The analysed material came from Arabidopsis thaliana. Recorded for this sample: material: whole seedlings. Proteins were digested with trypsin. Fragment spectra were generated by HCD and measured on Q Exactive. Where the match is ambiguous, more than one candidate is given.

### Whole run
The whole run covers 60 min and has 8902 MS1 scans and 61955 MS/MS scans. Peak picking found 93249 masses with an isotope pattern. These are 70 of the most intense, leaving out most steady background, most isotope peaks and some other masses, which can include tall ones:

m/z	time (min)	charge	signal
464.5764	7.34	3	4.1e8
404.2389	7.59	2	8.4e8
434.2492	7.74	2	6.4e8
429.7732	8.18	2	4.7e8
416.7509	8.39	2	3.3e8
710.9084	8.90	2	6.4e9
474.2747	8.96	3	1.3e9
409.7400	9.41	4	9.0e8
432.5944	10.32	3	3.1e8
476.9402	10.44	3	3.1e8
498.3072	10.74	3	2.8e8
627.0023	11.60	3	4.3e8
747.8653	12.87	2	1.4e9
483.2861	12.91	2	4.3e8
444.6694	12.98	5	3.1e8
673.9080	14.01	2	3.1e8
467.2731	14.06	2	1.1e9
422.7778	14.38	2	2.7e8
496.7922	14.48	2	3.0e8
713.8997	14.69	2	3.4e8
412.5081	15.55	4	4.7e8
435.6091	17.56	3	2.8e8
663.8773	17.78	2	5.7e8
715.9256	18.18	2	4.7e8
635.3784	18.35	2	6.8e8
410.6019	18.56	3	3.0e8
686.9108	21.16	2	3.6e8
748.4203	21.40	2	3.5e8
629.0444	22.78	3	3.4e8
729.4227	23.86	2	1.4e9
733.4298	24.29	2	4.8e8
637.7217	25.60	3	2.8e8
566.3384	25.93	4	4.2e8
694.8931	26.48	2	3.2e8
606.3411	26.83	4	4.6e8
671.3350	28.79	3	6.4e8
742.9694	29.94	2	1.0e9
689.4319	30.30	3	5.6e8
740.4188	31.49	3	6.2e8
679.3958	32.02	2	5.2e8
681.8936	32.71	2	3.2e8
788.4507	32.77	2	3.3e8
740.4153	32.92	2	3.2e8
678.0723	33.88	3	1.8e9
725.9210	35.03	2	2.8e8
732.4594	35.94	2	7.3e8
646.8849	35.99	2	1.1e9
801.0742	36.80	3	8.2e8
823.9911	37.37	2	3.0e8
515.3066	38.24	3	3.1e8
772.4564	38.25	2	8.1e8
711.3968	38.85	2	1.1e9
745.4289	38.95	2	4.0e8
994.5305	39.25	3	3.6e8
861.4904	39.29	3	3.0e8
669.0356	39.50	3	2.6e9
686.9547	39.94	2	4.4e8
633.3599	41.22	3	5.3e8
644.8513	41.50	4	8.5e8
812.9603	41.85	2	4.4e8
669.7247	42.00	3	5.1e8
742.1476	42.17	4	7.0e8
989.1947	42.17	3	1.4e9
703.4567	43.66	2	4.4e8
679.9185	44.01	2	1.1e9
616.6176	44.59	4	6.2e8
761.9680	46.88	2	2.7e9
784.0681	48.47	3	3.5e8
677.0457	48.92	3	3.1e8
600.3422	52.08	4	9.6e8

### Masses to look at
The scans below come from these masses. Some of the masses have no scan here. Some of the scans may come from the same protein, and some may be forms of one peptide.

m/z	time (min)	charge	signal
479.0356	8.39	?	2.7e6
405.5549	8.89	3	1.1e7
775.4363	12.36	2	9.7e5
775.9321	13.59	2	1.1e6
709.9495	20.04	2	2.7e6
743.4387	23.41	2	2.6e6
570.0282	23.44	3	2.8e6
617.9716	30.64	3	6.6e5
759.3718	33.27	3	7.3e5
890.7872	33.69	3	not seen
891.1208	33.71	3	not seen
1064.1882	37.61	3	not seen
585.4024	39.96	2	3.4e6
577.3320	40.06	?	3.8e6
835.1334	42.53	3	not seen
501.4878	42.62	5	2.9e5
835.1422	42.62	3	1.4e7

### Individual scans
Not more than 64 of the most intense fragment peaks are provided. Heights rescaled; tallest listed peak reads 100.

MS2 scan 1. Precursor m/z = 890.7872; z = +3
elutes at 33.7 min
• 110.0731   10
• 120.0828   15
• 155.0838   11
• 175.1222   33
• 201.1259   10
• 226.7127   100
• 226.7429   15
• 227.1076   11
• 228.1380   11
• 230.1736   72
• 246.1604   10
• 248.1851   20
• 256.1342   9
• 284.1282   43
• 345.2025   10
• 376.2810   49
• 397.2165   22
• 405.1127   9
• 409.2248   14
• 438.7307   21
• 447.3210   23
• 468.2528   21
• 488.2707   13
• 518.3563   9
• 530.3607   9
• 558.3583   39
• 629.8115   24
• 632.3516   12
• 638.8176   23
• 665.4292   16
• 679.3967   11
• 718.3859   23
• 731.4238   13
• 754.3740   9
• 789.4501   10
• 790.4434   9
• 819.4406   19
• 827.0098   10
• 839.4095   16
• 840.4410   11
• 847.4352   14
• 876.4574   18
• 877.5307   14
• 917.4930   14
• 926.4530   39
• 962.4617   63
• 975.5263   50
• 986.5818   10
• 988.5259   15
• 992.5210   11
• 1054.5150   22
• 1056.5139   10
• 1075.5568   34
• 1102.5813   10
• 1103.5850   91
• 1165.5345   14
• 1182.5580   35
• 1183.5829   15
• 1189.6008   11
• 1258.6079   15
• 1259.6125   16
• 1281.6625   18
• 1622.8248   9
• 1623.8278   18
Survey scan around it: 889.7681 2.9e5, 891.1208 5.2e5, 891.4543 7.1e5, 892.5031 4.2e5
Peptide call: (+229.16)-QSLC(+57.02)EDLNSLVQQSSNTQYAR
How sure: 99%
From: hypothetical protein (AT9943_LOCUS21925, A0A7G2FFF3)
Assignments: y1 at 175.1222, intact tag at 230.1736, y2 at 246.1604, int C(+57.02)ED at 405.1127, y3 at 409.2248, a3 at 530.3607, b3 at 558.3583, b4 at 718.3859, a5 at 819.4406, y7 at 839.4095, b5 at 847.4352, y8 at 926.4530, b6 at 962.4617, y9 at 1054.5150, b7 at 1075.5568, y10-17 at 1165.5345, y10 at 1182.5580, b8 at 1189.6008, b9-18 at 1258.6079, b9-17 at 1259.6125, y11 at 1281.6625

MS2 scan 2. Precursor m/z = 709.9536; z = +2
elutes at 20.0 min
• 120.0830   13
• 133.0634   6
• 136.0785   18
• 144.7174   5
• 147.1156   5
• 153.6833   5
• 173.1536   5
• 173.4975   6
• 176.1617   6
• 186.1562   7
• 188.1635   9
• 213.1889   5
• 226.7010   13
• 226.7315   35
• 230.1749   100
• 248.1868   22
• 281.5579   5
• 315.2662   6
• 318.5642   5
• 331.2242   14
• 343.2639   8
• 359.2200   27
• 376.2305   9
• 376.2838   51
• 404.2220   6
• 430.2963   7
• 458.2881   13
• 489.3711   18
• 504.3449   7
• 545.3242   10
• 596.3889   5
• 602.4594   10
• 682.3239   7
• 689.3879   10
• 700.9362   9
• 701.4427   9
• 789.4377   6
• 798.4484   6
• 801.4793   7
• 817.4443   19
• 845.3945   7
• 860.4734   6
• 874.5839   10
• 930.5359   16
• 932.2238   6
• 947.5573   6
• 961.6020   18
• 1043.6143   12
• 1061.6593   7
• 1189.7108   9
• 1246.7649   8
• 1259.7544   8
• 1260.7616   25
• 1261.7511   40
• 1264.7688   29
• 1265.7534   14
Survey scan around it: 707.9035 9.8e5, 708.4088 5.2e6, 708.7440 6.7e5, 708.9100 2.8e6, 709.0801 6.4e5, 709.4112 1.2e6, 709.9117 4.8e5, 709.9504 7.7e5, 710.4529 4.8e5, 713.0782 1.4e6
Peptide call: (+229.16)-EVSGSQLLK(+229.16)
How sure: 95%
From: very-long-chain 3-oxoacyl-CoA synthase (AT9943_LOCUS13404, A0A7G2ES50)
Assignments: intact tag at 230.1749, a1 at 331.2242, b1 at 359.2200, y1 at 376.2838, a2 at 430.2963, b2 at 458.2881, y2 at 489.3711, b3 at 545.3242, y3 at 602.4594, b5 at 689.3879, p-18^2+ at 700.9362, p-17^2+ at 701.4427, a6 at 789.4377, b6 at 817.4443, y6 at 874.5839, b7 at 930.5359, y7 at 961.6020, b8 at 1043.6143

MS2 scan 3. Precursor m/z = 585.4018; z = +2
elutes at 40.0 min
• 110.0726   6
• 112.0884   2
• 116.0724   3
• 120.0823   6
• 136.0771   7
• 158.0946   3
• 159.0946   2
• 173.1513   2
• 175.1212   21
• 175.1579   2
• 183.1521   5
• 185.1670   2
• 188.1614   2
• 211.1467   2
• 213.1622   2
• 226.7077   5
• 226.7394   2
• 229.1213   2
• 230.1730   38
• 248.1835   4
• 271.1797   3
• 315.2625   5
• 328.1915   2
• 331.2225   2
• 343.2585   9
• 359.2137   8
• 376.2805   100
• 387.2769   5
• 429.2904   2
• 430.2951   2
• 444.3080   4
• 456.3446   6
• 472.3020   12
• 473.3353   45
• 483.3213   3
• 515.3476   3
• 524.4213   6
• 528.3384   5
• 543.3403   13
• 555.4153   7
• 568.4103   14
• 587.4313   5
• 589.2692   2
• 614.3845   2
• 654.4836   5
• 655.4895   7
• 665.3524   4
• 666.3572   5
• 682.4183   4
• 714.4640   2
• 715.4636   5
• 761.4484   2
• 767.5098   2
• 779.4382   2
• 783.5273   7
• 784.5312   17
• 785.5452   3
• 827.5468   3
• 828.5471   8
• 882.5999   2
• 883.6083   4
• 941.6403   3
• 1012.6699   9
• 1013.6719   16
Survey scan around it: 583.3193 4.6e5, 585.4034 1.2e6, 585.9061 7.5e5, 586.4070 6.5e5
Peptide call: (+229.16)-LIVVEVLR
How sure: 95%
From: Cytochrome P450 97B3, chloroplastic (CYP97B3, O23365)
Assignments: immonium R-17 at 112.0884, y1-17 at 158.0946, y1 at 175.1212, intact tag at 230.1730, y2-17 at 271.1797, a1 at 315.2625, b1 at 343.2585, y3 at 387.2769, b2 at 456.3446, b3 at 555.4153, b4 at 654.4836, y6 at 714.4640, b5 at 783.5273, y7 at 827.5468, b6 at 882.5999

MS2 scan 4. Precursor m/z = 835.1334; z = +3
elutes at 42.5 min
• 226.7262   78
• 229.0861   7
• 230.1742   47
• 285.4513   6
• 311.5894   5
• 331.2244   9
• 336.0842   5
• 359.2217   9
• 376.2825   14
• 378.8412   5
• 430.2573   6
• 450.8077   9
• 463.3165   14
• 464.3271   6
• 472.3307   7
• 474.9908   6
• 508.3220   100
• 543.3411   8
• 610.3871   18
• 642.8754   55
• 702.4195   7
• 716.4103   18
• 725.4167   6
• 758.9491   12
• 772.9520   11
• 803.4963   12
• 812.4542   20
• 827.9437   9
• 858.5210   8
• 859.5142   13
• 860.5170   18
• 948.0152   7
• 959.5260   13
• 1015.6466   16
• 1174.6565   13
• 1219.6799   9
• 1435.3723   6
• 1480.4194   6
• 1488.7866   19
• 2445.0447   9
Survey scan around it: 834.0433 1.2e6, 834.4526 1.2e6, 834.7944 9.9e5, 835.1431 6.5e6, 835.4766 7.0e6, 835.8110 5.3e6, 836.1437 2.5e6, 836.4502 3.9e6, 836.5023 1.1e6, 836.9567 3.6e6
Peptide call: (+229.16)-EALK(+229.16)DPGDFLFSDFSK(+229.16)
How sure: 99%
From: Ubiquitin-activating enzyme E1 1 (UBA1, P93028)
Assignments: intact tag at 230.1742, a1 at 331.2244, b1 at 359.2217, y1 at 376.2825, b2 at 430.2573, b4^2+ at 450.8077, y2 at 463.3165, y2 13C at 464.3271, b5^2+ at 508.3220, b3 at 543.3411, y3 at 610.3871, b8^2+ at 642.8754, b9^2+ at 716.4103, y4 at 725.4167, b10^2+ at 772.9520, y5 at 812.4542, y6 at 959.5260, b5 at 1015.6466, y8 at 1219.6799, y11 at 1488.7866

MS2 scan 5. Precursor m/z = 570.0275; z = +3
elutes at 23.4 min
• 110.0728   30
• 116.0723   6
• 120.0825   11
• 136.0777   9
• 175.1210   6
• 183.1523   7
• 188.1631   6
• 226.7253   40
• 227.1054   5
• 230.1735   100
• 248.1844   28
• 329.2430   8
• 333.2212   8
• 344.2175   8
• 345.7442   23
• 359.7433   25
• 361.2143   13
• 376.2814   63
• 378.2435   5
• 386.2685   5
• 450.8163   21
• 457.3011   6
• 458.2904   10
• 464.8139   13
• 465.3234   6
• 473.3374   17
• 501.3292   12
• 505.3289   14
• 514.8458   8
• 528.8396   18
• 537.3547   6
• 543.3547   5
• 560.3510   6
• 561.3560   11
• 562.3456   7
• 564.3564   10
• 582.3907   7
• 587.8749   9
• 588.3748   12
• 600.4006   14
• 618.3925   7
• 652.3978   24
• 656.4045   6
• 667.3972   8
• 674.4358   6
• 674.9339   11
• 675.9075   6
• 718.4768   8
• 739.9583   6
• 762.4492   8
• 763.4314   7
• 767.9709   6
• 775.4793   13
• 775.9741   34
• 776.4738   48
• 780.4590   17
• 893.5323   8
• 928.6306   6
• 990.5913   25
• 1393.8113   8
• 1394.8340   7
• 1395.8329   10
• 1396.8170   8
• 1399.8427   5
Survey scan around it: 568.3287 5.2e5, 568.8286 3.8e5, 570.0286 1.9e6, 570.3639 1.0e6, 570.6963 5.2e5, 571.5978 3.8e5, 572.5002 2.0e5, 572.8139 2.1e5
Peptide call: (+229.16)-MK(+229.16)PIQFEK(+229.16)
How sure: 99%
From: Ubiquitin-activating enzyme E1 1 (UBA1, P93028)
Assignments: immonium F at 120.0825, intact tag at 230.1735, a1 at 333.2212, b2^2+ at 359.7433, b1 at 361.2143, y1 at 376.2814, b4^2+ at 464.8139, b4^2+ 13C at 465.3234, y2 at 505.3289, b5^2+ at 528.8396, p-17^3+ at 564.3564, y3 at 652.3978, y7^2+ at 674.4358, b2 at 718.4768, y4-18 at 762.4492, y4-17 at 763.4314, y4 at 780.4590, y5 at 893.5323, b4 at 928.6306, y6 at 990.5913

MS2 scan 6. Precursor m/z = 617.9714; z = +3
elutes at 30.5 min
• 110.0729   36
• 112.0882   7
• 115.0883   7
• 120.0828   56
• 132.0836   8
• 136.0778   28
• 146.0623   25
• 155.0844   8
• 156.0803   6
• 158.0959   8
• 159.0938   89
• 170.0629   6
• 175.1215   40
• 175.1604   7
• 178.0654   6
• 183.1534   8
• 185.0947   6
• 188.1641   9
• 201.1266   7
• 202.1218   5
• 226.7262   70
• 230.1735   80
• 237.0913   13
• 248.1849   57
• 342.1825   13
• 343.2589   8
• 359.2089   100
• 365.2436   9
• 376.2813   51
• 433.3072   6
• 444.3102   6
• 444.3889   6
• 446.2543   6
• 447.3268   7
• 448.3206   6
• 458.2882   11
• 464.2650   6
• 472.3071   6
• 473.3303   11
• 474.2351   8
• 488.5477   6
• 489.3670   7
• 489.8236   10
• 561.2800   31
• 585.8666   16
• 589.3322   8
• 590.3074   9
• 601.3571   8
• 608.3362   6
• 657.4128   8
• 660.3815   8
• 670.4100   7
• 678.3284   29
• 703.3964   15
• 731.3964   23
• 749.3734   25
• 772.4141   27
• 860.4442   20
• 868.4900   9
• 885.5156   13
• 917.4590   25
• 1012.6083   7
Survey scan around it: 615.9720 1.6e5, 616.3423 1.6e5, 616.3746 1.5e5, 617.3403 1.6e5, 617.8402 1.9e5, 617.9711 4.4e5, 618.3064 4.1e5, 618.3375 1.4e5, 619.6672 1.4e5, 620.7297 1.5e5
Peptide call: (+229.16)-ESN(+0.98)GIEGWAGFDPSR
How sure: 99%
From: Cytochrome P450 97B3, chloroplastic (CYP97B3, O23365)
Assignments: immonium R-17 at 112.0882, immonium F at 120.0828, y1-17 at 158.0959, immonium W at 159.0938, y1 at 175.1215, int PS at 185.0947, intact tag at 230.1735, y3-17 at 342.1825, b1 at 359.2089, b2 at 446.2543, y4 at 474.2351, b3 at 561.2800, y6 at 678.3284, a5 at 703.3964, b5 at 731.3964, y7 at 749.3734, b6 at 860.4442, b7 at 917.4590

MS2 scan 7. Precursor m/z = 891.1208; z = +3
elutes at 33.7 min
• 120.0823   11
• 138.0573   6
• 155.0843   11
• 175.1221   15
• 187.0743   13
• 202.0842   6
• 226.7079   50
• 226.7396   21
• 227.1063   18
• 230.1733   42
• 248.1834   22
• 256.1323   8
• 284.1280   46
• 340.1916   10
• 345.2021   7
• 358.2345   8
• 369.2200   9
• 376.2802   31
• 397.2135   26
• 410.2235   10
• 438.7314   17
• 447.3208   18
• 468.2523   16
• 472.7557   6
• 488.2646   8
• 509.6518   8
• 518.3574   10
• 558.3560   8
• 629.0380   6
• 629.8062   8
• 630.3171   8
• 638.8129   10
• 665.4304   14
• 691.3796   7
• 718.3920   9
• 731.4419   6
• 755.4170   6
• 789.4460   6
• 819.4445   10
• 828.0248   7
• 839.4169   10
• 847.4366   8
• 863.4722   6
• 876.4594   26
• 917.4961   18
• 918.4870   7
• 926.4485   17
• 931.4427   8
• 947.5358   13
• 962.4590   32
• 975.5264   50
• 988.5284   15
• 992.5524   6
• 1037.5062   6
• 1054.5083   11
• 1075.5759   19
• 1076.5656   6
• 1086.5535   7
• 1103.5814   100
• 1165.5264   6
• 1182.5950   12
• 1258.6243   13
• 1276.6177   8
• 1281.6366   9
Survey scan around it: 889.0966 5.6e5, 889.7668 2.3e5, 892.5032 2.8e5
Peptide call: (+229.16)-QSLC(+57.02)EDLNSLVQQSSNTQYAR selected as M+1
How sure: 99%
From: hypothetical protein (AT9943_LOCUS21925, A0A7G2FFF3)
Assignments: y1 at 175.1221, intact tag at 230.1733, b1 at 358.2345, b3 at 558.3560, b4 at 718.3920, a5 at 819.4445, y7 at 839.4169, b5 at 847.4366, y8 at 926.4485, b6 at 962.4590, y9 at 1054.5083, y10-17 at 1165.5264, b9-18 at 1258.6243, b9 at 1276.6177, y11 at 1281.6366

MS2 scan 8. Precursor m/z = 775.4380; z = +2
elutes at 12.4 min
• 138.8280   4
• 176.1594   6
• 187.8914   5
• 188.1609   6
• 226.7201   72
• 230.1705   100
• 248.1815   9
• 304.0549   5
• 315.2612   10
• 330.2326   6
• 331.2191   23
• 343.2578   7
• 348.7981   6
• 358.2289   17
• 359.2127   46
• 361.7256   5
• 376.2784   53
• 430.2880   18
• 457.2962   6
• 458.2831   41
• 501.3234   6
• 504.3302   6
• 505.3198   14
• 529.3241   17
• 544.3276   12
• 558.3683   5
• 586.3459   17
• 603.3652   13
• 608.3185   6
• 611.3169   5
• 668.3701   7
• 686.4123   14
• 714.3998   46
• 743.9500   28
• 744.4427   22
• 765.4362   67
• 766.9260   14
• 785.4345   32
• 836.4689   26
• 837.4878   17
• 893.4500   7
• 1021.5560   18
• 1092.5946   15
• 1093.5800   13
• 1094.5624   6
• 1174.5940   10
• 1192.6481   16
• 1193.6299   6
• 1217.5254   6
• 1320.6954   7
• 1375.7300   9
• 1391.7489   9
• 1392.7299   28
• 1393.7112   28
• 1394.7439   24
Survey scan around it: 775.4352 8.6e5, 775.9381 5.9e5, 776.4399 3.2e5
Peptide call: (+229.16)-EVAGQAPYEK(+229.16)
How sure: 90%
From: Large ribosomal subunit protein eL36y (RPL36B, Q9M352) (or a close relative)
Assignments: intact tag at 230.1705, a1 at 331.2191, b1 at 359.2127, y1 at 376.2784, a2 at 430.2880, b2 at 458.2831, a3 at 501.3234, y2 at 505.3198, b3 at 529.3241, b4 at 586.3459, a5 at 686.4123, b5 at 714.3998, y4 at 765.4362, p-17^2+ at 766.9260, b6 at 785.4345, y5 at 836.4689, y7 at 1021.5560, y8 at 1092.5946, y8 13C at 1093.5800, b9 at 1174.5940

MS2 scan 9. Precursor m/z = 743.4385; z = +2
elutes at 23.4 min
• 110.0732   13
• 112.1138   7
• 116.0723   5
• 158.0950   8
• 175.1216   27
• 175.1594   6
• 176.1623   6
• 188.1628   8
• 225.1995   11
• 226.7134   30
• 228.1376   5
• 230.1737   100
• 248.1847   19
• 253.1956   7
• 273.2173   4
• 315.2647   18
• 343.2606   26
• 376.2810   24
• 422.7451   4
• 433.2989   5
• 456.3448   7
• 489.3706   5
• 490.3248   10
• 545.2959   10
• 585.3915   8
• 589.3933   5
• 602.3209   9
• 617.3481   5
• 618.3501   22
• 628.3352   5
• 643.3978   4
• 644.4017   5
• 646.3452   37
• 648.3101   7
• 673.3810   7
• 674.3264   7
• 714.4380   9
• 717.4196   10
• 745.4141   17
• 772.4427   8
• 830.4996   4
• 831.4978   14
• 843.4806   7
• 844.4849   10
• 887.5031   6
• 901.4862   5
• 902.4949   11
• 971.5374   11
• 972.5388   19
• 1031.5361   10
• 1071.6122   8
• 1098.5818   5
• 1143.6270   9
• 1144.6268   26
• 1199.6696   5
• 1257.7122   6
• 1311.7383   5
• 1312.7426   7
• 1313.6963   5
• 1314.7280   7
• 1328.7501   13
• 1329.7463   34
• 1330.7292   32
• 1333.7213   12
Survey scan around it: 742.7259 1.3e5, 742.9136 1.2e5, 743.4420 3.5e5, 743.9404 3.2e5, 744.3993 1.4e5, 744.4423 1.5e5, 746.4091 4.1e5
Peptide call: (+229.16)-IIEEEQVQLR
How sure: 99%
From: hypothetical protein (AT9943_LOCUS21925, A0A7G2FFF3)
Assignments: y1-17 at 158.0950, y1 at 175.1216, intact tag at 230.1737, a1 at 315.2647, b1 at 343.2606, b2 at 456.3448, b3 at 585.3915, y5 at 643.3978, b4 at 714.4380, y6 at 772.4427, b5 at 843.4806, y7 at 901.4862, b6 at 971.5374, y9 at 1143.6270, b9 at 1311.7383, b9 13C at 1312.7426

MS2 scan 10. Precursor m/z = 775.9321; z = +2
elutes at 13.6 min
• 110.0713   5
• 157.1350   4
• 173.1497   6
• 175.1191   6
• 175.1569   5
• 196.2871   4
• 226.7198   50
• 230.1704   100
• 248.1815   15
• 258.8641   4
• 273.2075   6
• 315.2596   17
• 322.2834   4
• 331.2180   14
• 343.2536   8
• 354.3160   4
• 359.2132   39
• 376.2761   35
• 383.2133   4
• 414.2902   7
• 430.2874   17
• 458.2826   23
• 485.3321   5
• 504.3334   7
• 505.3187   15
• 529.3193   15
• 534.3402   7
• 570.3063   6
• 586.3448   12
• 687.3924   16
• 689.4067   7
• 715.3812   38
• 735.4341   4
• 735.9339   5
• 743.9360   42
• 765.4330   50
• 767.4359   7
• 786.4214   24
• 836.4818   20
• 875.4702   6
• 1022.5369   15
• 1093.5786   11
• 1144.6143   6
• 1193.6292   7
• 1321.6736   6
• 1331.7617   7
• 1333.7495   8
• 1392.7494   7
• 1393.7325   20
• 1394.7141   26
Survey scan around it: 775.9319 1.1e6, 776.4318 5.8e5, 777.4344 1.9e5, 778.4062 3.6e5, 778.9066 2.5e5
Against scan 8, the neutral mass is about 0.99 Da heavier. Recurring here: that scan's b1, b2, b3, b4, y1, y2 and y4. Moved by the same mass: that scan's b5 to 715.3812, b6 to 786.4214, y7 to 1022.5369, y8 to 1093.5786.
Peptide call: (+229.16)-EVAGQ(+0.98)APYEK(+229.16)
How sure: 99%
From: Large ribosomal subunit protein eL36y (RPL36B, Q9M352) (or a close relative)
Assignments: intact tag at 230.1704, a1 at 331.2180, b1 at 359.2132, y1 at 376.2761, a2 at 430.2874, b2 at 458.2826, y2 at 505.3187, b3 at 529.3193, b4 at 586.3448, a5 at 687.3924, b5 at 715.3812, y4 at 765.4330, b6 at 786.4214, y7 at 1022.5369, y8 at 1093.5786

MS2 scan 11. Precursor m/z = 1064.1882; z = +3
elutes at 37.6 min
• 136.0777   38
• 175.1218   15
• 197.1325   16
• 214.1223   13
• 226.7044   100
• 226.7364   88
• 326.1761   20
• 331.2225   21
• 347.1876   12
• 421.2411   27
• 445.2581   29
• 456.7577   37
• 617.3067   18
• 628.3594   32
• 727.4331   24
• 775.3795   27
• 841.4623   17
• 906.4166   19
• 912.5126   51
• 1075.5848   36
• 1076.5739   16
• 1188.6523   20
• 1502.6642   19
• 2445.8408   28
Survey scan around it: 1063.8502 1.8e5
Peptide call: (+229.16)-TPAEVNAYLSSPVEYTNSMMSAGDAQAR selected as M+1
How sure: 90%
From: Ubiquitin-activating enzyme E1 1 (UBA1, P93028)
Assignments: immonium Y at 136.0777, y1 at 175.1218, int PV at 197.1325, int VN at 214.1223, int PVE at 326.1761, b1 at 331.2225, y4 at 445.2581, y6 at 617.3067, b4 at 628.3594, b5 at 727.4331, y8 at 775.3795, b6 at 841.4623, y9 at 906.4166, b7 at 912.5126, b8 at 1075.5848, b8 13C at 1076.5739, b9 at 1188.6523, y14 at 1502.6642

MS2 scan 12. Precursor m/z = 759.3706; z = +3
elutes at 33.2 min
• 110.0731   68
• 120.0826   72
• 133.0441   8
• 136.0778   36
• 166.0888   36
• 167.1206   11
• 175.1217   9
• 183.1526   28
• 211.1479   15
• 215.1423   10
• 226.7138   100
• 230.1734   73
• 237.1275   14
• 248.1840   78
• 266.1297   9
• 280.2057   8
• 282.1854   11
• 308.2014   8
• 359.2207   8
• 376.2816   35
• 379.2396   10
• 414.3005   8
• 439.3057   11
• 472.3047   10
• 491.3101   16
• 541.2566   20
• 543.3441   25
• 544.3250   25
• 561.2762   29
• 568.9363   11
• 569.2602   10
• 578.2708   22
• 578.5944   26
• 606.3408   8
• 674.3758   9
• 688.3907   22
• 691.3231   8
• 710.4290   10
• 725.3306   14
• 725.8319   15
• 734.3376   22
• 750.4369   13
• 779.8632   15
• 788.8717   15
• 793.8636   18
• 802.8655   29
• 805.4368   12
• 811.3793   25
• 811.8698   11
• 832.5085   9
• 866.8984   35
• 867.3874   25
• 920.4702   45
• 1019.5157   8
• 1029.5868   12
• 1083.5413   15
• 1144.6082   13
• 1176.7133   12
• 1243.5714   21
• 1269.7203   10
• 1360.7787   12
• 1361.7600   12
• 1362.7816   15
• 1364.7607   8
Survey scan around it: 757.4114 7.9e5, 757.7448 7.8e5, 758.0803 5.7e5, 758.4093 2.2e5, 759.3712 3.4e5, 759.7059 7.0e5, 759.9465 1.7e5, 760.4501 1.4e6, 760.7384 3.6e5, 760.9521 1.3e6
Peptide call: (+229.16)-AIEFDDYC(+57.02)HSHQPPIAF
How sure: 99%
From: Ubiquitin-activating enzyme E1 1 (UBA1, P93028)
Assignments: immonium H at 110.0731, immonium F at 120.0826, immonium C(cam) at 133.0441, immonium Y at 136.0778, y1 at 166.0888, intact tag at 230.1734, y2 at 237.1275, int PIA at 282.1854, int PPI at 308.2014, int PPIA at 379.2396, b2 at 414.3005, b3 at 543.3441, y5 at 544.3250, y14^3+ at 578.5944, b10-18^2+ at 725.3306, b10-18^2+ 13C at 725.8319, b10^2+ at 734.3376, y13^2+ at 793.8636, b11^2+ at 802.8655, b5 at 805.4368, b12^2+ at 866.8984, y14^2+ at 867.3874, b6 at 920.4702, b7 at 1083.5413, b8 at 1243.5714

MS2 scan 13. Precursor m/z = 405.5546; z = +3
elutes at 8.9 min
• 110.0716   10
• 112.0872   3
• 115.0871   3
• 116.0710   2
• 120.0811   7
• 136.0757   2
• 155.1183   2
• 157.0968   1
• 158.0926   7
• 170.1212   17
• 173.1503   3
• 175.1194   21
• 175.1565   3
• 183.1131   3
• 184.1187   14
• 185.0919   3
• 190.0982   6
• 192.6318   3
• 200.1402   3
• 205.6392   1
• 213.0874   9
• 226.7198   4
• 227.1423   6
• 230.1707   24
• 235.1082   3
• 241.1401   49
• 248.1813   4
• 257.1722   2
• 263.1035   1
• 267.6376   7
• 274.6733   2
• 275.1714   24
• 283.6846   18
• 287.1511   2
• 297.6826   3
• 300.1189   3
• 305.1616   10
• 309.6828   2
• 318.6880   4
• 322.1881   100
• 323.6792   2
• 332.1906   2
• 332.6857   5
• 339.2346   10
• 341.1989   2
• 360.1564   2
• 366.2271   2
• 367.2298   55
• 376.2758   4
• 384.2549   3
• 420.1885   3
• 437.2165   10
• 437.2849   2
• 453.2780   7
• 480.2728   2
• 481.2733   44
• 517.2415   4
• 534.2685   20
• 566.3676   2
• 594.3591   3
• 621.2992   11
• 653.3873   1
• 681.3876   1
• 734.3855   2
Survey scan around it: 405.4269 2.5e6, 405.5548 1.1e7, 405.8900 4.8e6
Peptide call: (+229.16)-HNLSPDFR
How sure: 90%
From: Ubiquitin-activating enzyme E1 1 (UBA1, P93028)
Assignments: immonium H at 110.0716, immonium R-17 at 112.0872, immonium F at 120.0811, int SP-28 at 157.0968, y1-17 at 158.0926, y1 at 175.1194, b1^2+ at 184.1187, int SP at 185.0919, int PD at 213.0874, intact tag at 230.1707, int DF-28 at 235.1082, b2^2+ at 241.1401, int DF at 263.1035, y4^2+ at 267.6376, b3^2+ at 297.6826, int SPD at 300.1189, y2-17 at 305.1616, y2 at 322.1881, b4-18^2+ at 332.1906, b4-17^2+ at 332.6857, a1 at 339.2346, b4^2+ at 341.1989, int PDF at 360.1564, b1 at 367.2298, y3-17 at 420.1885, y3 at 437.2165, a2 at 453.2780, b2 at 481.2733, y4-17 at 517.2415, y4 at 534.2685, a3 at 566.3676, b3 at 594.3591, y5 at 621.2992, a4 at 653.3873, b4 at 681.3876, y6 at 734.3855

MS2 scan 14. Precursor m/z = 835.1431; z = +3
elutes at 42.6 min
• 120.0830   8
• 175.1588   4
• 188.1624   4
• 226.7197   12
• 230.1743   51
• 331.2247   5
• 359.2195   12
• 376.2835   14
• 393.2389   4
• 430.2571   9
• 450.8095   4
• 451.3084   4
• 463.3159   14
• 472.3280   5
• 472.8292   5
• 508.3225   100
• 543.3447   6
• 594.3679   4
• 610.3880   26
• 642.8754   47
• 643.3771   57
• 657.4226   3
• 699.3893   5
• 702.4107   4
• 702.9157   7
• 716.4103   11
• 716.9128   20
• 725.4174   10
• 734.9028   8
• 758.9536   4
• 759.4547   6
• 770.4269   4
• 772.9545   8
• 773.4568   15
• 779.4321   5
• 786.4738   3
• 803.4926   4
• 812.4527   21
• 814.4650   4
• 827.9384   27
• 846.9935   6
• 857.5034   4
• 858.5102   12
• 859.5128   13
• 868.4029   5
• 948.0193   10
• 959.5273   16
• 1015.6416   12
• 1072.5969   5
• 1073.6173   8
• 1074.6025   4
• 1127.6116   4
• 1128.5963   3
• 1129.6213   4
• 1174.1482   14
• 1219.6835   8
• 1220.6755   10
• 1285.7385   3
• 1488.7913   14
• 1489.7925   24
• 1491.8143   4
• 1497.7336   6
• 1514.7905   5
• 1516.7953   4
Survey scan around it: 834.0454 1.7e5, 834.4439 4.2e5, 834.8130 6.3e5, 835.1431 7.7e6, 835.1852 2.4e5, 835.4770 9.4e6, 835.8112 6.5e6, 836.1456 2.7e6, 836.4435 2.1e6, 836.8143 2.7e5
Same precursor as scan 4 and at about the same time. The peaks in common include that scan's y1, y2, y3, y4, y5, y6, y8 and y11.
Peptide call: (+229.16)-EALK(+229.16)DPGDFLFSDFSK(+229.16)
How sure: 99%
From: Ubiquitin-activating enzyme E1 1 (UBA1, P93028)
Assignments: immonium F at 120.0830, intact tag at 230.1743, a1 at 331.2247, b1 at 359.2195, y1 at 376.2835, b2 at 430.2571, b4^2+ at 450.8095, b4^2+ 13C at 451.3084, y2 at 463.3159, b5^2+ at 508.3225, b3 at 543.3447, y3 at 610.3880, b8^2+ at 642.8754, b8^2+ 13C at 643.3771, int ALK(+229.16)D at 657.4226, b9^2+ at 716.4103, y4 at 725.4174, b10^2+ at 772.9545, b10^2+ 13C at 773.4568, y5 at 812.4527, y6 at 959.5273, b5 at 1015.6416, y7 at 1072.5969, y8 at 1219.6835, y8 13C at 1220.6755, y11 at 1488.7913, y11 13C at 1489.7925

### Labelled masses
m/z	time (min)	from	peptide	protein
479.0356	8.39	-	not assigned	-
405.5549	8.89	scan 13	(+229.16)-HNLSPDFR	UBA1
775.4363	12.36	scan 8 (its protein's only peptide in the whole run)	(+229.16)-EVAGQAPYEK(+229.16)	RPL36B (or a close relative) (rests on one peptide)
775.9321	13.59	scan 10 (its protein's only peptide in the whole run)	(+229.16)-EVAGQ(+0.98)APYEK(+229.16)	RPL36B (or a close relative) (rests on one peptide)
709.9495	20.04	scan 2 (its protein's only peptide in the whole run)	(+229.16)-EVSGSQLLK(+229.16)	very-long-chain 3-oxoacyl-CoA synthase (A0A7G2ES50) (rests on one peptide)
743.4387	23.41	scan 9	(+229.16)-IIEEEQVQLR	hypothetical protein (A0A7G2FFF3)
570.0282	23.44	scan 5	(+229.16)-MK(+229.16)PIQFEK(+229.16)	UBA1
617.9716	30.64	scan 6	(+229.16)-ESN(+0.98)GIEGWAGFDPSR	CYP97B3
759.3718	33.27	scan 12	(+229.16)-AIEFDDYC(+57.02)HSHQPPIAF	UBA1
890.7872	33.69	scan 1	(+229.16)-QSLC(+57.02)EDLNSLVQQSSNTQYAR	hypothetical protein (A0A7G2FFF3)
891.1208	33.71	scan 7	(+229.16)-QSLC(+57.02)EDLNSLVQQSSNTQYAR selected as M+1	hypothetical protein (A0A7G2FFF3)
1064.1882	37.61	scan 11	(+229.16)-TPAEVNAYLSSPVEYTNSMMSAGDAQAR selected as M+1	UBA1
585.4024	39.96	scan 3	(+229.16)-LIVVEVLR	CYP97B3
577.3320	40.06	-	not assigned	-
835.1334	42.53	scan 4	(+229.16)-EALK(+229.16)DPGDFLFSDFSK(+229.16)	UBA1
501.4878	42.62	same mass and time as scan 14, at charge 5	(+229.16)-EALK(+229.16)DPGDFLFSDFSK(+229.16)	UBA1
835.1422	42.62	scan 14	(+229.16)-EALK(+229.16)DPGDFLFSDFSK(+229.16)	UBA1

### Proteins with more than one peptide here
- Scans 1, 7 and 9: 2 peptides of hypothetical protein (AT9943_LOCUS21925, A0A7G2FFF3). These scans cover residues 30-39 and 117-137 of its 275 residues.
- Scans 3 and 6: 2 peptides of Cytochrome P450 97B3, chloroplastic (CYP97B3, O23365). These scans cover residues 411-418 and 485-499 of its 580 residues.
- Scans 4, 5, 11, 12, 13 and 14: 5 peptides of Ubiquitin-activating enzyme E1 1 (UBA1, P93028). These scans cover residues 195-211, 334-349, 683-710 and 867-882 of its 1080 residues.